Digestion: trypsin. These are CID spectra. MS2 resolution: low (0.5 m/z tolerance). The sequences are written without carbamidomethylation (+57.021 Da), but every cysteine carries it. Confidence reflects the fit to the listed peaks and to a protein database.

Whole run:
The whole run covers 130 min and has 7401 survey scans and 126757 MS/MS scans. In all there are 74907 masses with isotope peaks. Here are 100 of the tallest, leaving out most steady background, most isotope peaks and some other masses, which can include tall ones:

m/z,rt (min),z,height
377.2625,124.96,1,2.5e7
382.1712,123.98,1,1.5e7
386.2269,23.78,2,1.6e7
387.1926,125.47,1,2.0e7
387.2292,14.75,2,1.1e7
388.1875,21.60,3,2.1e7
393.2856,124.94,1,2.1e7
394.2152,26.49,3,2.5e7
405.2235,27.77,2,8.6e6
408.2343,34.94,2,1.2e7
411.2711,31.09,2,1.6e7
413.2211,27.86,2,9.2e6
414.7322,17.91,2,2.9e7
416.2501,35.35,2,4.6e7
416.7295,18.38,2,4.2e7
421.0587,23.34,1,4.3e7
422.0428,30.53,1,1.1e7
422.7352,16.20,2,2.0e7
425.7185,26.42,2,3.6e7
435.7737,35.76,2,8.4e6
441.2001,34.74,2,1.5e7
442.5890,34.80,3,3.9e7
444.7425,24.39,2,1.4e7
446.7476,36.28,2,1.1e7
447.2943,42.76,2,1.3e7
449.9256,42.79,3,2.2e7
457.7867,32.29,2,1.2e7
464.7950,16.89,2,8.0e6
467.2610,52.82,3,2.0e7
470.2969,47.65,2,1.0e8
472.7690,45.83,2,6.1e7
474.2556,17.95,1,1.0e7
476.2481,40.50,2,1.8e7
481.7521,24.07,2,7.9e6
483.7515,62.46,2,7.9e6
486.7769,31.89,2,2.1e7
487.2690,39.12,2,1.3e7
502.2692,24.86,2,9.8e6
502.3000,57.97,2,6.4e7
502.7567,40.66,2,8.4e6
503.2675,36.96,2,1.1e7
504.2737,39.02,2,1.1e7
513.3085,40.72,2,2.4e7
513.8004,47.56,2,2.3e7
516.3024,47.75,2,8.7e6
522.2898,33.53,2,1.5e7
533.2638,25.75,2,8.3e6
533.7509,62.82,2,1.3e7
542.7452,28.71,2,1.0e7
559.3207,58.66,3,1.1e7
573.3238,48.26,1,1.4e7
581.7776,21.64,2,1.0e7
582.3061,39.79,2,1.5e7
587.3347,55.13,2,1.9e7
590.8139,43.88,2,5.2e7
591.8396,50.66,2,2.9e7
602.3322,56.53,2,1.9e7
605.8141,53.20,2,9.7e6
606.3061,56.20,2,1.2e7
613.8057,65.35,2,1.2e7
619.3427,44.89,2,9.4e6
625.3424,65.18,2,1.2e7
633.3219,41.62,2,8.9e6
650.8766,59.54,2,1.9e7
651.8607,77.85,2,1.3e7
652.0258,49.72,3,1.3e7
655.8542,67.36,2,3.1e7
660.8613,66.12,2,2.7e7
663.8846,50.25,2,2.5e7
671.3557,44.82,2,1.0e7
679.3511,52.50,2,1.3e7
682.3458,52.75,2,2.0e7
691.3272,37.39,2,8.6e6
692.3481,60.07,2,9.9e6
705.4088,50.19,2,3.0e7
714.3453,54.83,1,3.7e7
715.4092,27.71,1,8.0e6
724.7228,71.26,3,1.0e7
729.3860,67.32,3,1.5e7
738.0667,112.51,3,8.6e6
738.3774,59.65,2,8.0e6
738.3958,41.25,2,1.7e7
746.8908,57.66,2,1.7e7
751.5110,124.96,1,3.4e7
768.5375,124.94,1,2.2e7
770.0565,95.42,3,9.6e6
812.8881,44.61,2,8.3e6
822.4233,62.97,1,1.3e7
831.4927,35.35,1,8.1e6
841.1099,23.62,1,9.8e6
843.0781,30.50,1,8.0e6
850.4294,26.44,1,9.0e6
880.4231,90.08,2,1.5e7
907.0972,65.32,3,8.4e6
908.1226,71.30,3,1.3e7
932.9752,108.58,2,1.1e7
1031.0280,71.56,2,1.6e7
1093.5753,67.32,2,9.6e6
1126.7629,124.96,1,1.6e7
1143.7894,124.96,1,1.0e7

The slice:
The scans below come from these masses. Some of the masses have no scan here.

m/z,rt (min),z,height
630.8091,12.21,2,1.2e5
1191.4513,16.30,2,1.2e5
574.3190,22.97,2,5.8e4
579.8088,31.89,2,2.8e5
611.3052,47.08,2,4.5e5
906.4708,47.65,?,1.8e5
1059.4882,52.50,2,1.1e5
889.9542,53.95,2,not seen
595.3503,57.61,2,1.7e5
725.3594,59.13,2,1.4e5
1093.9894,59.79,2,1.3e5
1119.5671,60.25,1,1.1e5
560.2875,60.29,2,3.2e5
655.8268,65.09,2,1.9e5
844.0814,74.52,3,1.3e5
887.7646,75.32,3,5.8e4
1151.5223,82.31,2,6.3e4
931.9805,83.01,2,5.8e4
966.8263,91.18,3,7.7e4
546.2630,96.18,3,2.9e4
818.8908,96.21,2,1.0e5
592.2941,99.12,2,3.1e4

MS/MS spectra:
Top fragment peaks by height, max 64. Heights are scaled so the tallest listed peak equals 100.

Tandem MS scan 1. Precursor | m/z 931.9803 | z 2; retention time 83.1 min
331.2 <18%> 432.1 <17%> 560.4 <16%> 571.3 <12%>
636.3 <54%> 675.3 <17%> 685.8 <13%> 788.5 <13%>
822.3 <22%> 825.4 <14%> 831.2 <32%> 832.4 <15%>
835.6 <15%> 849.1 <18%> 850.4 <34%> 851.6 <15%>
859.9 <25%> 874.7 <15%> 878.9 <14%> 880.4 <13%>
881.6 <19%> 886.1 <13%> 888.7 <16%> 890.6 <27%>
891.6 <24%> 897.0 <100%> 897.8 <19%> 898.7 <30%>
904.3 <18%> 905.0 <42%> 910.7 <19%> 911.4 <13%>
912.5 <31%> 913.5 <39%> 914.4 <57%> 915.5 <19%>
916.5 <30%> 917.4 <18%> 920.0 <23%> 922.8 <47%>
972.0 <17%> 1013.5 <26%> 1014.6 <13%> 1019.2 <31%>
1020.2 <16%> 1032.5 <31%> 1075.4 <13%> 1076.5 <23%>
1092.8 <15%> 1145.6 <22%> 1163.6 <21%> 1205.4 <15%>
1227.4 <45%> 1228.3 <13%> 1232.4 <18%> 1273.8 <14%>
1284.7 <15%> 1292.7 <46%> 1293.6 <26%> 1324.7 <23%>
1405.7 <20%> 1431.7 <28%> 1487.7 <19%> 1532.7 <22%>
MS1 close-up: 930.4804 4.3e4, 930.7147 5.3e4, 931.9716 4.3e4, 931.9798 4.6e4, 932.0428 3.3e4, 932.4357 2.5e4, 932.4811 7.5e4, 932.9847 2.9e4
Annotation: b9 at 914.4, y6 at 636.3, prec-18^2+ at 922.8, b12 at 1227.4, y8 at 850.4, b14 at 1431.7, b10 at 1013.5, y12 at 1324.7, b15 at 1532.7, b9 isotope at 915.5, y3 at 331.2, y4 at 432.1, b13 at 1284.7, b10 isotope at 1014.6, b12 isotope at 1228.3
Potential peptides: {"AALAVLDEMVDVGFTPSK": "good, 90%"}

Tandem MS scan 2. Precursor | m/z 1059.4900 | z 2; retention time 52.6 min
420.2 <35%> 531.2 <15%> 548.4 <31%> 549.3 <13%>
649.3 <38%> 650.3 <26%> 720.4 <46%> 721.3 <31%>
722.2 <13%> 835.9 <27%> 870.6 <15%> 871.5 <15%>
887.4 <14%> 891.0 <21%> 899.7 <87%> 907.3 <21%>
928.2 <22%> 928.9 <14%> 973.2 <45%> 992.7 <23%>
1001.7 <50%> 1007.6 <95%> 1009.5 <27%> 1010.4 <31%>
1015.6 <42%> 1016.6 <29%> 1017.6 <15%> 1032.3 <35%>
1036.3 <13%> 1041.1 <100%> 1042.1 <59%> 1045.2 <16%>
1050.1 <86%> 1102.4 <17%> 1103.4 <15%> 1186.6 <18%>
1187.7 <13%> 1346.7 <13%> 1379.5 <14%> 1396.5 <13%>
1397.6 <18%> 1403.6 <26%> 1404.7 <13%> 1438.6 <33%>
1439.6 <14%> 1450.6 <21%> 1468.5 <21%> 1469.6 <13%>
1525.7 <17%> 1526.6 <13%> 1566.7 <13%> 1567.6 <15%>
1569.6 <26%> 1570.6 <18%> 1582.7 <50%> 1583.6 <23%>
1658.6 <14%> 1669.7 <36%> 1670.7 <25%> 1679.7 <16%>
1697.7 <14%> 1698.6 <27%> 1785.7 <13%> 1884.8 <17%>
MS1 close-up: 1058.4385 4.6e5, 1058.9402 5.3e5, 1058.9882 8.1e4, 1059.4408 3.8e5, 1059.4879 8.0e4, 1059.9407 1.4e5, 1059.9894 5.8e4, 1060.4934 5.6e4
Annotation: prec-18^2+ at 1050.1, y9 at 1015.6, y9 isotope at 1016.6, y13 at 1403.6, y16^2+ at 928.2, y11 at 1186.6, b9 at 1102.4, b9 isotope at 1103.4, y14 isotope at 1567.6, y11 isotope at 1187.7, y12 at 1346.7, y13 isotope at 1404.7, y14 at 1566.7
Potential peptides: {"YVQCYGCGNPETEVLISK picked at isotope +1": "fair, 80%"}

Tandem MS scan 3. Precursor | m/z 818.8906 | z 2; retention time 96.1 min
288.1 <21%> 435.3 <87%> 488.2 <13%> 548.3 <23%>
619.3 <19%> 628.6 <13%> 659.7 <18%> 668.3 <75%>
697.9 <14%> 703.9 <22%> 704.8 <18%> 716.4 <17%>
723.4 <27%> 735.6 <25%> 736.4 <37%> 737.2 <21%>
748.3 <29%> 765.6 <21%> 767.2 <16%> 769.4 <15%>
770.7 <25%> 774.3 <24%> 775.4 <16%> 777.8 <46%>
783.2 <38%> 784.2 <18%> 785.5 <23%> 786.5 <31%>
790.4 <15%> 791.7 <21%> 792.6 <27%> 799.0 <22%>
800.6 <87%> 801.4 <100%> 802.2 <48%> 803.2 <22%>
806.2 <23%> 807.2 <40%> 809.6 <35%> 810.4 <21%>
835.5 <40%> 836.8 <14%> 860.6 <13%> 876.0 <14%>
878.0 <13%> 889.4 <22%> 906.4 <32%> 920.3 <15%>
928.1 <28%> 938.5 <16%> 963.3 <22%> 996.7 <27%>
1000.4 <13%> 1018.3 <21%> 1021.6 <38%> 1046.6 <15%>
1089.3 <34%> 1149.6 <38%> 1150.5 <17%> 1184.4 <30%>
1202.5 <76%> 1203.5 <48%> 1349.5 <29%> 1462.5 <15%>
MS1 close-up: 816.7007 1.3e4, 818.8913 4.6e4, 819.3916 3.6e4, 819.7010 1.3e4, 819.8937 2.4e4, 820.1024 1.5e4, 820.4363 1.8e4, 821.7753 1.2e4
Annotation: y3 at 435.3, b10 at 1202.5, y11^2+ at 668.3, b10 isotope at 1203.5, y7 at 835.5, y9 at 1021.6, y10 at 1149.6, prec-18^2+ at 809.6, b9 at 1089.3, y8 at 906.4, b11 at 1349.5, y6 at 748.3, y4 at 548.3, b7 at 889.4, y2 at 288.1, b8 at 1018.3, y5 at 619.3, y10 isotope at 1150.5, b12 at 1462.5, b8-18 at 1000.4, b3 at 488.2
Potential peptides: {"DWWQDASEALFLR": "firm, 99%"}

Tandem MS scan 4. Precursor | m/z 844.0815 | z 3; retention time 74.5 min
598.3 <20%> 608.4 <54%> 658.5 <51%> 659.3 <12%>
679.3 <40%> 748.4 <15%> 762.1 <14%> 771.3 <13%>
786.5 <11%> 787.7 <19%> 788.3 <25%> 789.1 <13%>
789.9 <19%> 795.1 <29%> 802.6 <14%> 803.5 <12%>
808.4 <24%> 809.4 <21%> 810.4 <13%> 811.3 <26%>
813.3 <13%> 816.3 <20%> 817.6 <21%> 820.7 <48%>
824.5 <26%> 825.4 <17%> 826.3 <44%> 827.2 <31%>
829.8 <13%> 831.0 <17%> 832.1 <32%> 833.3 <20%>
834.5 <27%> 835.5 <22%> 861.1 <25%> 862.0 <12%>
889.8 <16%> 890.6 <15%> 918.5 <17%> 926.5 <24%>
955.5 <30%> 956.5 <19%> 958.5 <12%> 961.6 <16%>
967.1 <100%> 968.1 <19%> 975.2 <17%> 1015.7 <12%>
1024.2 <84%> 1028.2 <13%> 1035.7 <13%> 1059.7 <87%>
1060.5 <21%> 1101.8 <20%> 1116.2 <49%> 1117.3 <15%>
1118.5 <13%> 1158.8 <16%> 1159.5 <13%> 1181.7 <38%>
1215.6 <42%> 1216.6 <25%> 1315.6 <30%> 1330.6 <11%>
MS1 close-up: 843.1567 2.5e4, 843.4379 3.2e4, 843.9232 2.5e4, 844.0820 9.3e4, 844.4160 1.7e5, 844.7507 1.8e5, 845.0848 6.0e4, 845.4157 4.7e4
Annotation: y16^2+ at 967.1, y18^2+ at 1059.7, y17^2+ at 1024.2, y5 at 608.4, b12^2+ at 658.5, y19^2+ at 1116.2, y21^3+ at 820.7, y10 at 1215.6, y6 at 679.3, y20^2+ at 1181.7, b12 at 1315.6, y8 at 955.5, y14^2+ at 861.1, y10 isotope at 1216.6, b14^2+ or y20^3+ at 788.3, b16^2+ at 926.5, b6 at 598.3, y8 isotope at 956.5, y15^2+ at 918.5, b18^2+ at 1035.7, y11 at 1330.6
Potential peptides: {"APMIANPDFKDDPYIYAFNSLK": "firm, 99%"}

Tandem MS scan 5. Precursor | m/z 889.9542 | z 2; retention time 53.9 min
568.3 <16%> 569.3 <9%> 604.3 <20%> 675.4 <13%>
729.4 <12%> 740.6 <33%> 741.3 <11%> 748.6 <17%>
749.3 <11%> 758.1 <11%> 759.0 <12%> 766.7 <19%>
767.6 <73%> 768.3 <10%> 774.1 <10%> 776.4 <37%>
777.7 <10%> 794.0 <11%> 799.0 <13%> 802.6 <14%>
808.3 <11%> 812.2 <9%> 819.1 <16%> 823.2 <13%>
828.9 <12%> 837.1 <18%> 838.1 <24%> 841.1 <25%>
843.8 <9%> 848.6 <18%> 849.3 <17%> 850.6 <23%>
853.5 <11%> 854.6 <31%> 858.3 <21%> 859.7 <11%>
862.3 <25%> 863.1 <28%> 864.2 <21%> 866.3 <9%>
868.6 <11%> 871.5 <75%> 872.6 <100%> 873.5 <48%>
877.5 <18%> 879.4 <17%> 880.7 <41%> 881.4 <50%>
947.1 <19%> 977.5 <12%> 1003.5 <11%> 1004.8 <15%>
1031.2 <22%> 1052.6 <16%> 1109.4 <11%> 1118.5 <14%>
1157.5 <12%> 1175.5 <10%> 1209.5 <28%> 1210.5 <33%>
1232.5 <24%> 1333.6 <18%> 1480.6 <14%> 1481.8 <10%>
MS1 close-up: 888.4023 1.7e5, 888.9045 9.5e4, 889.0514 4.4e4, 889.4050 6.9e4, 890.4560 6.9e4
Annotation: prec-18^2+ at 880.7, y7 at 776.4, y13^2+ at 740.6, y16^2+ at 854.6, y11 at 1232.5, y5 at 604.3, y12 at 1333.6, y15^2+ at 819.1, y13 at 1480.6, y10 at 1118.5, y6 at 675.4, b12-18 at 1157.5, b10 at 1003.5, b12 at 1175.5, y13 isotope at 1481.8
Potential peptides: {"AAGVFTNNLDTANTLTR": "firm, 99%"}

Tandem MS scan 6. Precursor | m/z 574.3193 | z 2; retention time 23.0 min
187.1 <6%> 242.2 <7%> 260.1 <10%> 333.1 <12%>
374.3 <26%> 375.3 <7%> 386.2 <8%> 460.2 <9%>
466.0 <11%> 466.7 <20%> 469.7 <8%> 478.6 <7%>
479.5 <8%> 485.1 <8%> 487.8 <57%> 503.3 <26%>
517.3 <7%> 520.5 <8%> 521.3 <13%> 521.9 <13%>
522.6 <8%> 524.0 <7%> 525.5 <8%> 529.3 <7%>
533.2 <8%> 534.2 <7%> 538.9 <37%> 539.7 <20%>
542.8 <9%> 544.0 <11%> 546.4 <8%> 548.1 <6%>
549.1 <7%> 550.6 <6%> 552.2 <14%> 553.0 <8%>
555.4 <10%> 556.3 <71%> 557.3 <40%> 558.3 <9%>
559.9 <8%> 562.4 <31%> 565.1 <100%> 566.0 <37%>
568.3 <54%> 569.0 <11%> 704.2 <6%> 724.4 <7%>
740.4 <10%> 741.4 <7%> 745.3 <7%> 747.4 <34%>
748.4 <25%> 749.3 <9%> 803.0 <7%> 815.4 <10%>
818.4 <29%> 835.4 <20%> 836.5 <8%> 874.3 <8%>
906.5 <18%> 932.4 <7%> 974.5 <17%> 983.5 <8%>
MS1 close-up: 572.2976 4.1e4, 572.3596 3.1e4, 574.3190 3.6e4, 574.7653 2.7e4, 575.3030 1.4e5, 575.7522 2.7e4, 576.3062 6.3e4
Annotation: prec-18^2+ at 565.1, y11^2+ at 538.9, y8-17 at 818.4, y10^2+ at 503.3, y8 at 835.4, y9 at 906.5, y3 at 333.1, b9 at 815.4, b11-18 at 983.5, y5 at 533.2, a10 at 874.3, y8 isotope at 836.5, b3 at 242.2
Potential peptides: {"AAVASSQTVSVK": "firm, 99%"}

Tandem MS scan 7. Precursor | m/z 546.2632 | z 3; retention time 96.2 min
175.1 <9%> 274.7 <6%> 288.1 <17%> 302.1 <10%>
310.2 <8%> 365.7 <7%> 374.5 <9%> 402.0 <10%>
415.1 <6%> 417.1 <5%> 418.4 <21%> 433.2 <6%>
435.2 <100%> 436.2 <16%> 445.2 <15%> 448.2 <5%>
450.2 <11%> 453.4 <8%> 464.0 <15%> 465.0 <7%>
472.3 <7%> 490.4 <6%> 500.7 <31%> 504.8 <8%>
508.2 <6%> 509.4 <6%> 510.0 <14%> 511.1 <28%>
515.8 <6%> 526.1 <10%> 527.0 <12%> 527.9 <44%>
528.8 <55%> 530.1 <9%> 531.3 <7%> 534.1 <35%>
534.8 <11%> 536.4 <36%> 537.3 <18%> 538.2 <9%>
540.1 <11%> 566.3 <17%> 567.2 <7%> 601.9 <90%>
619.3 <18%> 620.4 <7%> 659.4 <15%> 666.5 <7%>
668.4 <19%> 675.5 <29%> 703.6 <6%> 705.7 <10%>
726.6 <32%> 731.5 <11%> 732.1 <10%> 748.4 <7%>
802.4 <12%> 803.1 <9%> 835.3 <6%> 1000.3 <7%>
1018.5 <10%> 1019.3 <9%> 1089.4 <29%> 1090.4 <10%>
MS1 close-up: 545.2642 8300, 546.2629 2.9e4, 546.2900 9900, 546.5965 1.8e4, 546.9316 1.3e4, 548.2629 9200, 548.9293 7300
The same neutral mass as scan 3, at another charge and at about the same time. Shared peaks include scan 3's b8, b9, y2, y3, y5, y6, y7 and y11^2+.
Annotation: y3 at 435.2, b10^2+ at 601.9, b9-18^2+ at 536.4, b8-18^2+ at 500.7, b11^2+ at 675.5, b9 at 1089.4, y9^2+ at 511.1, y7^2+ at 418.4, y11^2+ at 668.4, y5 at 619.3, y10-18^2+ at 566.3, y2 at 288.1, y3 isotope at 436.2, y11-18^2+ at 659.4, b8^2+ at 510.0, b6 at 802.4, b2 at 302.1, b9 isotope at 1090.4, b12^2+ at 732.1, b8 at 1018.5, y1 at 175.1, y5^2+ at 310.2, y5 isotope at 620.4, b8-18 at 1000.3, y6-18^2+ at 365.7, y6 at 748.4, y4^2+ at 274.7, y7 at 835.3
Potential peptides: {"DWWQDASEALFLR": "firm, 99%"}

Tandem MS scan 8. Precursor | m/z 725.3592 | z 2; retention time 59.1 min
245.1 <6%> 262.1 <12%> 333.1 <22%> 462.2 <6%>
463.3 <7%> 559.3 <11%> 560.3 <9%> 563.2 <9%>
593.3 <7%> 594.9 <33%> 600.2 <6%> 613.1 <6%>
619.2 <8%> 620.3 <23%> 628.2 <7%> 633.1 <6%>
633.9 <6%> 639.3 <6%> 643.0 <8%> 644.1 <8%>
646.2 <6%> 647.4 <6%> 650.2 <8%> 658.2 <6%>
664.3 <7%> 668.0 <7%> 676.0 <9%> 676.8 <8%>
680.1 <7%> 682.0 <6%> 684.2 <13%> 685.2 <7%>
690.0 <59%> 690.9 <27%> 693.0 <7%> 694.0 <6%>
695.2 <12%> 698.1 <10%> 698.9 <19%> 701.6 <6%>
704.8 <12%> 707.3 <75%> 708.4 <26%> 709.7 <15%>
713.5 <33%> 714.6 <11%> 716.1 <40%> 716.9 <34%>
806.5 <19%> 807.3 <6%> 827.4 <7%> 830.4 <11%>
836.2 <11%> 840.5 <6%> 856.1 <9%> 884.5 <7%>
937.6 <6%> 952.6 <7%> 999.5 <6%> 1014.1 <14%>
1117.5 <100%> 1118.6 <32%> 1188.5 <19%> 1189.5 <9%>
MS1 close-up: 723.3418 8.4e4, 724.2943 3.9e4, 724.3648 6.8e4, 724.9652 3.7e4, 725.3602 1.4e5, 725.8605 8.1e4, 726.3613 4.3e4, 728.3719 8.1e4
Annotation: y10 at 1117.5, y6 at 707.3, prec-18^2+ at 716.1, y11^2+ at 594.9, y10 isotope at 1118.6, y6 isotope at 708.4, y5 at 620.3, b3 at 333.1, y11 at 1188.5, y7 at 806.5, b2 at 262.1, y10^2+ at 559.3, b8 at 830.4, y11 isotope at 1189.5, y4 at 563.2, b2-17 at 245.1, y7 isotope at 807.3
Potential peptides: {"NFAPTIVSGSWDR": "firm, 99%"}

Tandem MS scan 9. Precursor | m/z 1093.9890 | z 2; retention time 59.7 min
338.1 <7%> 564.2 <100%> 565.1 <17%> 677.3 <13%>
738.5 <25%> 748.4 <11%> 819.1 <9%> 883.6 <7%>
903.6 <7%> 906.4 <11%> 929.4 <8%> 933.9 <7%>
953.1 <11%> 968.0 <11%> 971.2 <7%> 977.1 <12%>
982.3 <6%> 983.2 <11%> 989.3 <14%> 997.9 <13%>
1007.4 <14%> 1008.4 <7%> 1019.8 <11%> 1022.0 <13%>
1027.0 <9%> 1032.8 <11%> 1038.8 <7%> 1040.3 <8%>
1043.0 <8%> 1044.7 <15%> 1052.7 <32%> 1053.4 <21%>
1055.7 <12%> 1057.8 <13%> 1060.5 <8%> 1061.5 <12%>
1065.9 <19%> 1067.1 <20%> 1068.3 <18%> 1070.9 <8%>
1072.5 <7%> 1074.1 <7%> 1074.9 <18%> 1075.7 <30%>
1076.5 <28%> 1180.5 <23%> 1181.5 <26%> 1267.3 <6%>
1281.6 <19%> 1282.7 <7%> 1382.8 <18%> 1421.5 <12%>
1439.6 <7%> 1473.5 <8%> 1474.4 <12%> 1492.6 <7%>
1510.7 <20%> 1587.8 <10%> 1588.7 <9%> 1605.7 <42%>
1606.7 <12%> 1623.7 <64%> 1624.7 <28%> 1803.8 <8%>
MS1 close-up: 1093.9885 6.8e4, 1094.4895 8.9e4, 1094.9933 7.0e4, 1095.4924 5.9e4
Annotation: y4 at 564.2, b16 at 1623.7, b16-18 at 1605.7, b16 isotope at 1624.7, y10 at 1180.5, y14 at 1510.7, y11 at 1281.6, y12 at 1382.8, y4 isotope at 565.1, b10 at 1007.4, b10-18 at 989.3, y5 at 677.3, b16-18 isotope at 1606.7, b14-18 at 1421.5, b9 at 906.4, y6 at 748.4, b15-18 at 1492.6, b10 isotope at 1008.4, y11 isotope at 1282.7, b14 at 1439.6, y2 at 338.1
Potential peptides: {"DEDDTTGATTPYTAAIPEYR": "firm, 99%"}

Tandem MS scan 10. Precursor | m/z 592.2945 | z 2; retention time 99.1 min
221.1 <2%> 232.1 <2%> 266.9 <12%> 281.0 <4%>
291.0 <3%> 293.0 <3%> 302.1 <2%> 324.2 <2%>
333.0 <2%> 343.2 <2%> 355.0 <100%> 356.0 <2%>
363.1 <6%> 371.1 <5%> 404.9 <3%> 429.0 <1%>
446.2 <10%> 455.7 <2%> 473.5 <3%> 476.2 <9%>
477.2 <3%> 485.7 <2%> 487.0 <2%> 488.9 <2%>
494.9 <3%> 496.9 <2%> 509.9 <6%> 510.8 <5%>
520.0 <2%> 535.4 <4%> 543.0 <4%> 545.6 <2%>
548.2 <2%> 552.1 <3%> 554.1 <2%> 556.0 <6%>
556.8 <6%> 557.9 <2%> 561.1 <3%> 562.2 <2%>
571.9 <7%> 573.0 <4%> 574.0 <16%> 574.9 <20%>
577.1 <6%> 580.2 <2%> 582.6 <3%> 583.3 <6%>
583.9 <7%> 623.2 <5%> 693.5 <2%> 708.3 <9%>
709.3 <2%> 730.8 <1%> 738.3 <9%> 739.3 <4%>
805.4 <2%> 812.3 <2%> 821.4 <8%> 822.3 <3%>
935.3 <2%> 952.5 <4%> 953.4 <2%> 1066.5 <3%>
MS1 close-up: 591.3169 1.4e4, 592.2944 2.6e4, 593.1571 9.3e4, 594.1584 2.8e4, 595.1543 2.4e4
Annotation: b4 at 446.2, y5 at 476.2, y7 at 738.3, b6 at 708.3, b7 at 821.4, prec-18^2+ at 583.3, y4 at 363.1, y6 at 623.2, y7 isotope at 739.3, b8 at 952.5, b10 at 1066.5, b5 at 561.1, y5 isotope at 477.2, b7 isotope at 822.3, b3 at 333.0, b8 isotope at 953.4, b6 isotope at 709.3, y3 at 232.1
Potential peptides: {"NFAIDFLMGGV": "tentative, 50%", "NFALDFLMGGV": "tentative, 50%"}

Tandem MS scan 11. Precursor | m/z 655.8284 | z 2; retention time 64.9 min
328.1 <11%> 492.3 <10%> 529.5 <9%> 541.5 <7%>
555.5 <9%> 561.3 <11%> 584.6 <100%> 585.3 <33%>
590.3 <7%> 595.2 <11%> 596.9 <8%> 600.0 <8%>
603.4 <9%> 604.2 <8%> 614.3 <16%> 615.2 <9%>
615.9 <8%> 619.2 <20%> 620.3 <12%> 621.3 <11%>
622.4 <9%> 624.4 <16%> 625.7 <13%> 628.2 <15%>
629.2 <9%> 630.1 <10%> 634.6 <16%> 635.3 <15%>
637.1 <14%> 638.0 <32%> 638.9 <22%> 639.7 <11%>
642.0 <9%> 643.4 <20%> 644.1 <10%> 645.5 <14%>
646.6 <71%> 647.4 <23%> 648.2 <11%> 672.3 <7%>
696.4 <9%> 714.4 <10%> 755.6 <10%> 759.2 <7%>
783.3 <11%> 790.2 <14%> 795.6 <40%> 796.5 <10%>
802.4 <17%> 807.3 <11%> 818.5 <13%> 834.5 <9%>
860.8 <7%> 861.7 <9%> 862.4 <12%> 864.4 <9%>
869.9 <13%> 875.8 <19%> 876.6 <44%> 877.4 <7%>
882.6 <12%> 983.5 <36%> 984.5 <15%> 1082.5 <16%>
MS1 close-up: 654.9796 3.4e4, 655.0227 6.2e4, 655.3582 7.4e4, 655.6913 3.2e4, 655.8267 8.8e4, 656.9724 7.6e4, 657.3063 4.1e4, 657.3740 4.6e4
Annotation: prec-18^2+ at 646.6, y7 at 795.6, y9 at 983.5, y10 at 1082.5, y9 isotope at 984.5, y8 at 882.6, b8 at 807.3, y5 at 561.3, b3 at 328.1, y9^2+ at 492.3, y7 isotope at 796.5, y8-18 at 864.4
Potential peptides: {"DLVTSFSGLEDK": "firm, 99%"}

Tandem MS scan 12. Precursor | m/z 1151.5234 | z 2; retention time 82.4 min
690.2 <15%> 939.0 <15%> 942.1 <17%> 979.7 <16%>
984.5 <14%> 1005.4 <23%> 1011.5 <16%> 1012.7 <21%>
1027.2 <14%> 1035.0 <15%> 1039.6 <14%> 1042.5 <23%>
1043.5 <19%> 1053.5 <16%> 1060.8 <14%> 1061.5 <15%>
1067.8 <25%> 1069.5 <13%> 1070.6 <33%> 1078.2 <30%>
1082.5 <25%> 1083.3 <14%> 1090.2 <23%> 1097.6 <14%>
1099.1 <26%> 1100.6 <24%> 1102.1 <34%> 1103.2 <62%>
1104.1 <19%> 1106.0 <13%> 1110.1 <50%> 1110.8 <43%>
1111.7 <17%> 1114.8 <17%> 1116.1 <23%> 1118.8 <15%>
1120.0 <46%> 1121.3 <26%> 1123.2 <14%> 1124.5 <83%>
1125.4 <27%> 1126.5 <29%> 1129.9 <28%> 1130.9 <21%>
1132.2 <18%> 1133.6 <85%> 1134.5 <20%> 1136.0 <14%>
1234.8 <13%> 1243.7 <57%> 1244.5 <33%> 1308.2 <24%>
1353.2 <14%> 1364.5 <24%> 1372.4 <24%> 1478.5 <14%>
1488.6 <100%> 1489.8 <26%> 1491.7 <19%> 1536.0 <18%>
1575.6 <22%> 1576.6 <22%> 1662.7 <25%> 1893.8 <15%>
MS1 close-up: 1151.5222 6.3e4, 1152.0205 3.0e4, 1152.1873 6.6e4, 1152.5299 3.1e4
Annotation: y13 at 1488.6, y19^2+ at 1078.2, y13 isotope at 1489.8, y15 at 1662.7, y9 at 1042.5, y14 isotope at 1576.6, y14 at 1575.6, y9 isotope at 1043.5, b17-18 at 1893.8
Potential peptides: {"FLDTYSSPDFSGFSCSLPFK": "good, 90%"}

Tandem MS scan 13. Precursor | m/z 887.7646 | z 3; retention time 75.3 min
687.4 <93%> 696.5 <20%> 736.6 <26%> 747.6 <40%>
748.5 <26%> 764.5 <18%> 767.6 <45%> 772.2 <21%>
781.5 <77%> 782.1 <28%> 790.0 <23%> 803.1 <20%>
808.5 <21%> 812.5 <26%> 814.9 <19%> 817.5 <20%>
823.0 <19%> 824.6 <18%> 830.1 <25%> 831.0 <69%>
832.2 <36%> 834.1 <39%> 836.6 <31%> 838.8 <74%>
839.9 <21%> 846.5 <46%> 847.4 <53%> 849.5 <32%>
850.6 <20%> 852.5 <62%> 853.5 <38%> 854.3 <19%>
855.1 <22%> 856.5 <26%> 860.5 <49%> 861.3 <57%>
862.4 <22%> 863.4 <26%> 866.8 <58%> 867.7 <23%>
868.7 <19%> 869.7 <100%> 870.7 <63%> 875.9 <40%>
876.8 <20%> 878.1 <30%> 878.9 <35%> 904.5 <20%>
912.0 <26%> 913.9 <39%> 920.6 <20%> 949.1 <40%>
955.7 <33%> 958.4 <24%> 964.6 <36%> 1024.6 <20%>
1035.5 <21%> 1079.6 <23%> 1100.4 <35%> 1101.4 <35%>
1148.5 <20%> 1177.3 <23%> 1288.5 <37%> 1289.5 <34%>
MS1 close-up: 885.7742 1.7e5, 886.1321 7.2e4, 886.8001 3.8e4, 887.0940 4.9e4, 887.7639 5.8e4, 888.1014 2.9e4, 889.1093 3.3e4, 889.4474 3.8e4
Annotation: y13^2+ at 687.4, y15^2+ at 781.5, y16^2+ or b8 at 831.0, b13 at 1288.5, y19^2+ at 964.6, b11 at 1100.4, b13 isotope at 1289.5, y8 at 863.4, y10 at 1035.5, y11 at 1148.5
Potential peptides: {"AAEAFEDPGLVGMPQLN[Deamidated]GTTALSNTR": "fair, 75%"}

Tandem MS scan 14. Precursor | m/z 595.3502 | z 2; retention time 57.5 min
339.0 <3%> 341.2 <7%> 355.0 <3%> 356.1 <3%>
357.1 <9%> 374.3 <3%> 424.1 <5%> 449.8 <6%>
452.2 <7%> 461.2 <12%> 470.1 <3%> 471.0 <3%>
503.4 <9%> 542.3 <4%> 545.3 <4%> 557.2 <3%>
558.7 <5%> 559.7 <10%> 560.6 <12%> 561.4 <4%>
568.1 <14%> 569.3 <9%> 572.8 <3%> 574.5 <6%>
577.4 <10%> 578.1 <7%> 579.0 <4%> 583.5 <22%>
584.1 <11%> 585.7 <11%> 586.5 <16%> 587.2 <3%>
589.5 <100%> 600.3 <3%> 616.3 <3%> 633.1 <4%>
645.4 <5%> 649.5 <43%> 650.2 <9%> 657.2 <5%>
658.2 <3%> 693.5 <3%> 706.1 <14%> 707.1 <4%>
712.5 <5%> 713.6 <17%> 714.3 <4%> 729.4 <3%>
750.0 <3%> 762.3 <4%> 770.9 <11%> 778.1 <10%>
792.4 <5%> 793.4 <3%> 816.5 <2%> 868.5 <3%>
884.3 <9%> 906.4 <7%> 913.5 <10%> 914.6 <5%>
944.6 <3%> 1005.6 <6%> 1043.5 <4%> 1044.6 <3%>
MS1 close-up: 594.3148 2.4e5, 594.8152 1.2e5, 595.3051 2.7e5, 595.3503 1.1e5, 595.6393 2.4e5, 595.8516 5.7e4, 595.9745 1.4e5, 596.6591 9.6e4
Annotation: prec-18^2+ at 586.5, y4 at 461.2, y10^2+ at 559.7, y3-17 at 357.1, y9^2+ at 503.4, y8 at 906.4, y9 at 1005.6, y5 at 574.5, y6 at 645.4, b7-17 at 712.5, y7 at 792.4, b10 at 1043.5, b5 at 545.3, b7 at 729.4, b10 isotope at 1044.6, y7 isotope at 793.4, y3 at 374.3, b6 at 616.3, b9 at 944.6, b8 at 816.5
Potential peptides: {"AIVNFALSQVK": "firm, 99%"}

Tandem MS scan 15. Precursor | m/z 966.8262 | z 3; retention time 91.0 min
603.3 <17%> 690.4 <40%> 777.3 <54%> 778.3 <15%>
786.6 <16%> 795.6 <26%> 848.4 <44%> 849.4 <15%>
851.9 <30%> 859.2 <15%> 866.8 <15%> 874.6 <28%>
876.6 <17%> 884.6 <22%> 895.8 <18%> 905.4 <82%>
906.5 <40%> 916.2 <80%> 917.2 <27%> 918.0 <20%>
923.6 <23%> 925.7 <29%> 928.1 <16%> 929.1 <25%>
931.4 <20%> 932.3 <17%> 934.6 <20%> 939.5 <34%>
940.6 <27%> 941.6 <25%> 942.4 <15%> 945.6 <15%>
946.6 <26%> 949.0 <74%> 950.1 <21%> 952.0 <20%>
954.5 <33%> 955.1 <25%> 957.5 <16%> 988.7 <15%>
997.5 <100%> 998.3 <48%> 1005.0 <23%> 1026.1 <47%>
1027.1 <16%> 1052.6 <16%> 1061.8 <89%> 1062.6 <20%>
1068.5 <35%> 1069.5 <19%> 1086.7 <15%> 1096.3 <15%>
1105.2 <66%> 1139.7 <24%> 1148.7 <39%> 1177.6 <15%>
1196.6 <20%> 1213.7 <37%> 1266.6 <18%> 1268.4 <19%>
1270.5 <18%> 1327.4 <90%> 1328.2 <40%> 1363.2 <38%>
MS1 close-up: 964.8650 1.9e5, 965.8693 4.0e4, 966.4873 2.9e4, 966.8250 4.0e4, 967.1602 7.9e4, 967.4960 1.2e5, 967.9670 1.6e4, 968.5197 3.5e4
Annotation: b19^2+ at 997.5, b26^2+ at 1327.4, b21^2+ at 1061.8, y9 at 905.4, b18^2+ at 916.2, b22^2+ at 1105.2, y7 at 777.3, b20^2+ at 1026.1, y8 at 848.4, y6 at 690.4, y9 isotope at 906.5, b23^2+ at 1148.7, b27^2+ at 1363.2, y10 at 1068.5, b17^2+ at 851.9, b16^2+ at 795.6, b23-18^2+ at 1139.7, y11 at 1196.6, y10 isotope at 1069.5, y5 at 603.3, b21-18^2+ at 1052.6, b16-18^2+ at 786.6, y8 isotope at 849.4, y7 isotope at 778.3
Potential peptides: {"IMSPGAGEIIHEAVLALQYGASSEDIAR": "good, 90%"}

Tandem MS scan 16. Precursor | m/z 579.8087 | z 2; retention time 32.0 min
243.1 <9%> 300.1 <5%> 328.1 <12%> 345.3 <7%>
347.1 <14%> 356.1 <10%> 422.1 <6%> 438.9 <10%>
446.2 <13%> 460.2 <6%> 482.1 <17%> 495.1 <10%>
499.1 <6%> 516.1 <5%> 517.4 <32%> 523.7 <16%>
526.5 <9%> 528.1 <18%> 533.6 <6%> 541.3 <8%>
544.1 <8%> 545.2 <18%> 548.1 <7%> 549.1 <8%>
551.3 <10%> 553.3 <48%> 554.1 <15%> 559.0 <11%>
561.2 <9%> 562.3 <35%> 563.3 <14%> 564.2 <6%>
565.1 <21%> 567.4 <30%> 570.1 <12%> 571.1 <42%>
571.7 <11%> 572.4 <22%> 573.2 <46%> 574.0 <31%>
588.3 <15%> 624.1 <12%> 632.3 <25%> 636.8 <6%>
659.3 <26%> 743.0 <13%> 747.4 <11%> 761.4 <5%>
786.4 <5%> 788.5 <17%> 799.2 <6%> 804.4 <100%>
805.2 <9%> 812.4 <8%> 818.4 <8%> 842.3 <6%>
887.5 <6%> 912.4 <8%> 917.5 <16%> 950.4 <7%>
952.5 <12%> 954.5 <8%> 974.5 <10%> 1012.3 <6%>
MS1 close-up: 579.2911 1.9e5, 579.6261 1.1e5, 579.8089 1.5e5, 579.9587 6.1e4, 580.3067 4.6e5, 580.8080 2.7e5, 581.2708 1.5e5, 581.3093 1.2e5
Annotation: b6-18 at 553.3, prec-18^2+ at 571.1, y5 at 517.4, y7 at 659.3, y8 at 788.5, b5-18 at 482.1, y9 at 917.5, y6 at 588.3, y3 at 347.1, y10 at 974.5, b9 at 812.4, y4 at 460.2
Potential peptides: {"LAGEEAAGITAR": "firm, 99%"}

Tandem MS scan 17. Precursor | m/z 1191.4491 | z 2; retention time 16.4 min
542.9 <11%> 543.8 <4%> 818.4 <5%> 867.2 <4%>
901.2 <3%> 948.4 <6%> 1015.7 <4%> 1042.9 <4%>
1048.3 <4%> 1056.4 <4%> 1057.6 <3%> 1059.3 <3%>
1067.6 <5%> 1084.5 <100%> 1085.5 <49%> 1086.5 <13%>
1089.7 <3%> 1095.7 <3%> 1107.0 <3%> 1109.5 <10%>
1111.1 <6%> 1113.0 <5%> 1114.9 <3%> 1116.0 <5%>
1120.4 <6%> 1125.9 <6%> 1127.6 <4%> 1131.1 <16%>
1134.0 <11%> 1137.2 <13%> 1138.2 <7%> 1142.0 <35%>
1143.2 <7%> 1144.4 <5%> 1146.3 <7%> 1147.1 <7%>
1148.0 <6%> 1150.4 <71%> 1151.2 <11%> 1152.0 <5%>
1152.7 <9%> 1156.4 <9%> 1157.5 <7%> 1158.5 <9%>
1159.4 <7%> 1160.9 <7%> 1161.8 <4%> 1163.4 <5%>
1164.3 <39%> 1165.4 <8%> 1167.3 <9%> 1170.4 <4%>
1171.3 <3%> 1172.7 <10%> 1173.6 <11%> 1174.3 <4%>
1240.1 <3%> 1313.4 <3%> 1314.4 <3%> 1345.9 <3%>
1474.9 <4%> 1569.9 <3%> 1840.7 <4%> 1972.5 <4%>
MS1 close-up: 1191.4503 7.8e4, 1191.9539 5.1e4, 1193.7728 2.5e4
Annotation: no assignments
Potential peptides: unknown

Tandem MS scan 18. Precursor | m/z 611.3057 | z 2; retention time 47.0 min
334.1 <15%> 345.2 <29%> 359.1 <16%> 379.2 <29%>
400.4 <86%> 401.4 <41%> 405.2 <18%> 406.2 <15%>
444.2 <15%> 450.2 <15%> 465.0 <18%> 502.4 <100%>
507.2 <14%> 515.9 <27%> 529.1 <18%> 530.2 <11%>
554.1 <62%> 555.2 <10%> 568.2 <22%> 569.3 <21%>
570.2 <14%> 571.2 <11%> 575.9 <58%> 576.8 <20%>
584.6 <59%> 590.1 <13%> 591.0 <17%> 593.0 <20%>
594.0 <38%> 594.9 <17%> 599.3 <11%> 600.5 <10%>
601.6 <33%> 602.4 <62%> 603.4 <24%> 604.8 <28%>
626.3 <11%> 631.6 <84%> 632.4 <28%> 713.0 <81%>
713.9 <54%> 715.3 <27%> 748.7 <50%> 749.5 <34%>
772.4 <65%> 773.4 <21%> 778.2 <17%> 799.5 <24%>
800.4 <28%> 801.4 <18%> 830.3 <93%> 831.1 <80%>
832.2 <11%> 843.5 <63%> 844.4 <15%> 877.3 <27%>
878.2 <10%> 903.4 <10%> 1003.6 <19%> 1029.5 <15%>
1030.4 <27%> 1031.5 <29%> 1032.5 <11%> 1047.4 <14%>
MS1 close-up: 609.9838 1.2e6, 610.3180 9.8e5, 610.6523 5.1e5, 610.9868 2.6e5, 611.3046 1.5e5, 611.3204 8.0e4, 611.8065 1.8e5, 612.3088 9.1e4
Annotation: y10^2+ at 502.4, y8 at 772.4, y9 at 843.5, prec-18^2+ at 602.4, y11^2+ at 575.9, b3 at 379.2, y3 at 345.2, y7 at 715.3, b9 at 877.3, y8 isotope at 773.4, y10 at 1003.6, b8 at 778.2, y4 at 444.2, y9 isotope at 844.4, b11-18 at 1029.5, b4 at 450.2, b5 at 507.2, b9 isotope at 878.2
Potential peptides: {"AFCAGGDVVGLR": "firm, 99%"}

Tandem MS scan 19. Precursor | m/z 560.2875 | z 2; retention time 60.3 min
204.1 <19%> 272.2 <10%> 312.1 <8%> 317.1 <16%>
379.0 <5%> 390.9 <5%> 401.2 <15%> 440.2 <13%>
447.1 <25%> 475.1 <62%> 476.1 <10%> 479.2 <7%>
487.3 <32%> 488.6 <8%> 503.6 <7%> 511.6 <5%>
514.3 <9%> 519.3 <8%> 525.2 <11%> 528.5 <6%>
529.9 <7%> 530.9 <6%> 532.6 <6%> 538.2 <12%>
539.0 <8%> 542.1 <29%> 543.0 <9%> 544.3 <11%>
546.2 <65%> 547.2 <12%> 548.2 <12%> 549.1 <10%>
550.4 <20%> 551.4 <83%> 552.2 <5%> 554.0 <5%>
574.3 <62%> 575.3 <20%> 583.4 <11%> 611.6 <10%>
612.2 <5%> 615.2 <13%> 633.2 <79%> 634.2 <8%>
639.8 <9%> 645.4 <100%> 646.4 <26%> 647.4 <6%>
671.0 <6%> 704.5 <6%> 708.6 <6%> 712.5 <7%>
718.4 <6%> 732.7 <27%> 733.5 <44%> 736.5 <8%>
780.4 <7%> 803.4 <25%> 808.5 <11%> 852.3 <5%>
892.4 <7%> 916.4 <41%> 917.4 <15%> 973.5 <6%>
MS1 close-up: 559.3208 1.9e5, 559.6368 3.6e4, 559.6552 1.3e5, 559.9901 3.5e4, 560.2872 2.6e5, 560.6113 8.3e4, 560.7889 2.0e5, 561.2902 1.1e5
Annotation: y7 at 645.4, prec-18^2+ at 551.4, b6 at 633.2, b5 at 546.2, b4 at 475.1, y6 at 574.3, b9 at 916.4, y5 at 487.3, y7 isotope at 646.4, b8 at 803.4, a4 at 447.1, y6 isotope at 575.3, y2 at 204.1, y3 at 317.1, b9 isotope at 917.4, b6-18 at 615.2, y9^2+ at 440.2, b5 isotope at 547.2, y8 at 808.5, b4 isotope at 476.1, b6 isotope at 634.2, b3 at 312.1, b10 at 973.5
Potential peptides: {"[Gln->pyro-Glu]-QEAYASGLLGK": "firm, 99%"}

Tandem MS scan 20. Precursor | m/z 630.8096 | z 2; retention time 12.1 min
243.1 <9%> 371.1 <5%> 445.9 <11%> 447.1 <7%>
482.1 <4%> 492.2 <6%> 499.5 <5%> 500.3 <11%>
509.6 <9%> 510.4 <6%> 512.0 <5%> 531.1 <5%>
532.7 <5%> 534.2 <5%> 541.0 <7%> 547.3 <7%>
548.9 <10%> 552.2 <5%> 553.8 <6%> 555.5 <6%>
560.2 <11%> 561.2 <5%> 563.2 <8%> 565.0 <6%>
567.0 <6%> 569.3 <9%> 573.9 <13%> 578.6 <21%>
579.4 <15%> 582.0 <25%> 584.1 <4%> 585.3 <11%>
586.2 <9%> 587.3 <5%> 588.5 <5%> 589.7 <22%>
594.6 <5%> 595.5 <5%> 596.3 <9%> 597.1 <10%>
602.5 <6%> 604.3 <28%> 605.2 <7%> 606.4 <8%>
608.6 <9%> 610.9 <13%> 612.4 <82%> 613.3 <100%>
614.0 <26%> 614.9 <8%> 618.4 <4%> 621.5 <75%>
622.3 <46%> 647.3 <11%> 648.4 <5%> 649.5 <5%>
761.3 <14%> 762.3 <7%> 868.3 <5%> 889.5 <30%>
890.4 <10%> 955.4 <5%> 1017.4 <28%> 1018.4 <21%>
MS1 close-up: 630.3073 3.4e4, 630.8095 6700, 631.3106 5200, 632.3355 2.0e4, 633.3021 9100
Annotation: b5 at 613.3, prec-18^2+ at 621.5, y8 at 889.5, y9 at 1017.4, y9 isotope at 1018.4, y7 at 761.3, y5 at 560.2, y6 at 647.3, y8 isotope at 890.4, b2 at 243.1, b5-17 at 596.3, y9^2+ at 509.6, y7 isotope at 762.3, b3 at 371.1, y5 isotope at 561.2, b9-17 at 955.4, y6 isotope at 648.4, b4-17 at 482.1
Potential peptides: {"NQQQNSNSALR picked at isotope +1": "firm, 99%"}

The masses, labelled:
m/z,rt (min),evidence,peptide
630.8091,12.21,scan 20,NQQQNSNSALR picked at isotope +1
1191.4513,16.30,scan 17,unassigned
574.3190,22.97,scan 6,AAVASSQTVSVK
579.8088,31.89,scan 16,LAGEEAAGITAR
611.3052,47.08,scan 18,AFCAGGDVVGLR
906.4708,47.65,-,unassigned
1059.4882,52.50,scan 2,YVQCYGCGNPETEVLISK picked at isotope +1 (uncertain)
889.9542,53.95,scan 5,AAGVFTNNLDTANTLTR
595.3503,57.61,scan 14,AIVNFALSQVK
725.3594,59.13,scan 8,NFAPTIVSGSWDR
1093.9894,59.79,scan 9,DEDDTTGATTPYTAAIPEYR
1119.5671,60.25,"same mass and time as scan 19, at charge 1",[Gln->pyro-Glu]-QEAYASGLLGK
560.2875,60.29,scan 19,[Gln->pyro-Glu]-QEAYASGLLGK
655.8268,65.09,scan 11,DLVTSFSGLEDK
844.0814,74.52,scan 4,APMIANPDFKDDPYIYAFNSLK
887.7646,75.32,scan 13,AAEAFEDPGLVGMPQLN[Deamidated]GTTALSNTR (uncertain)
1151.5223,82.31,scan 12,FLDTYSSPDFSGFSCSLPFK
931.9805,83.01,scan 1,AALAVLDEMVDVGFTPSK
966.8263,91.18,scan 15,IMSPGAGEIIHEAVLALQYGASSEDIAR
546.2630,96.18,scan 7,DWWQDASEALFLR
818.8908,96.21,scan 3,DWWQDASEALFLR
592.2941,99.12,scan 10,NFAIDFLMGGV (I or L uncertain)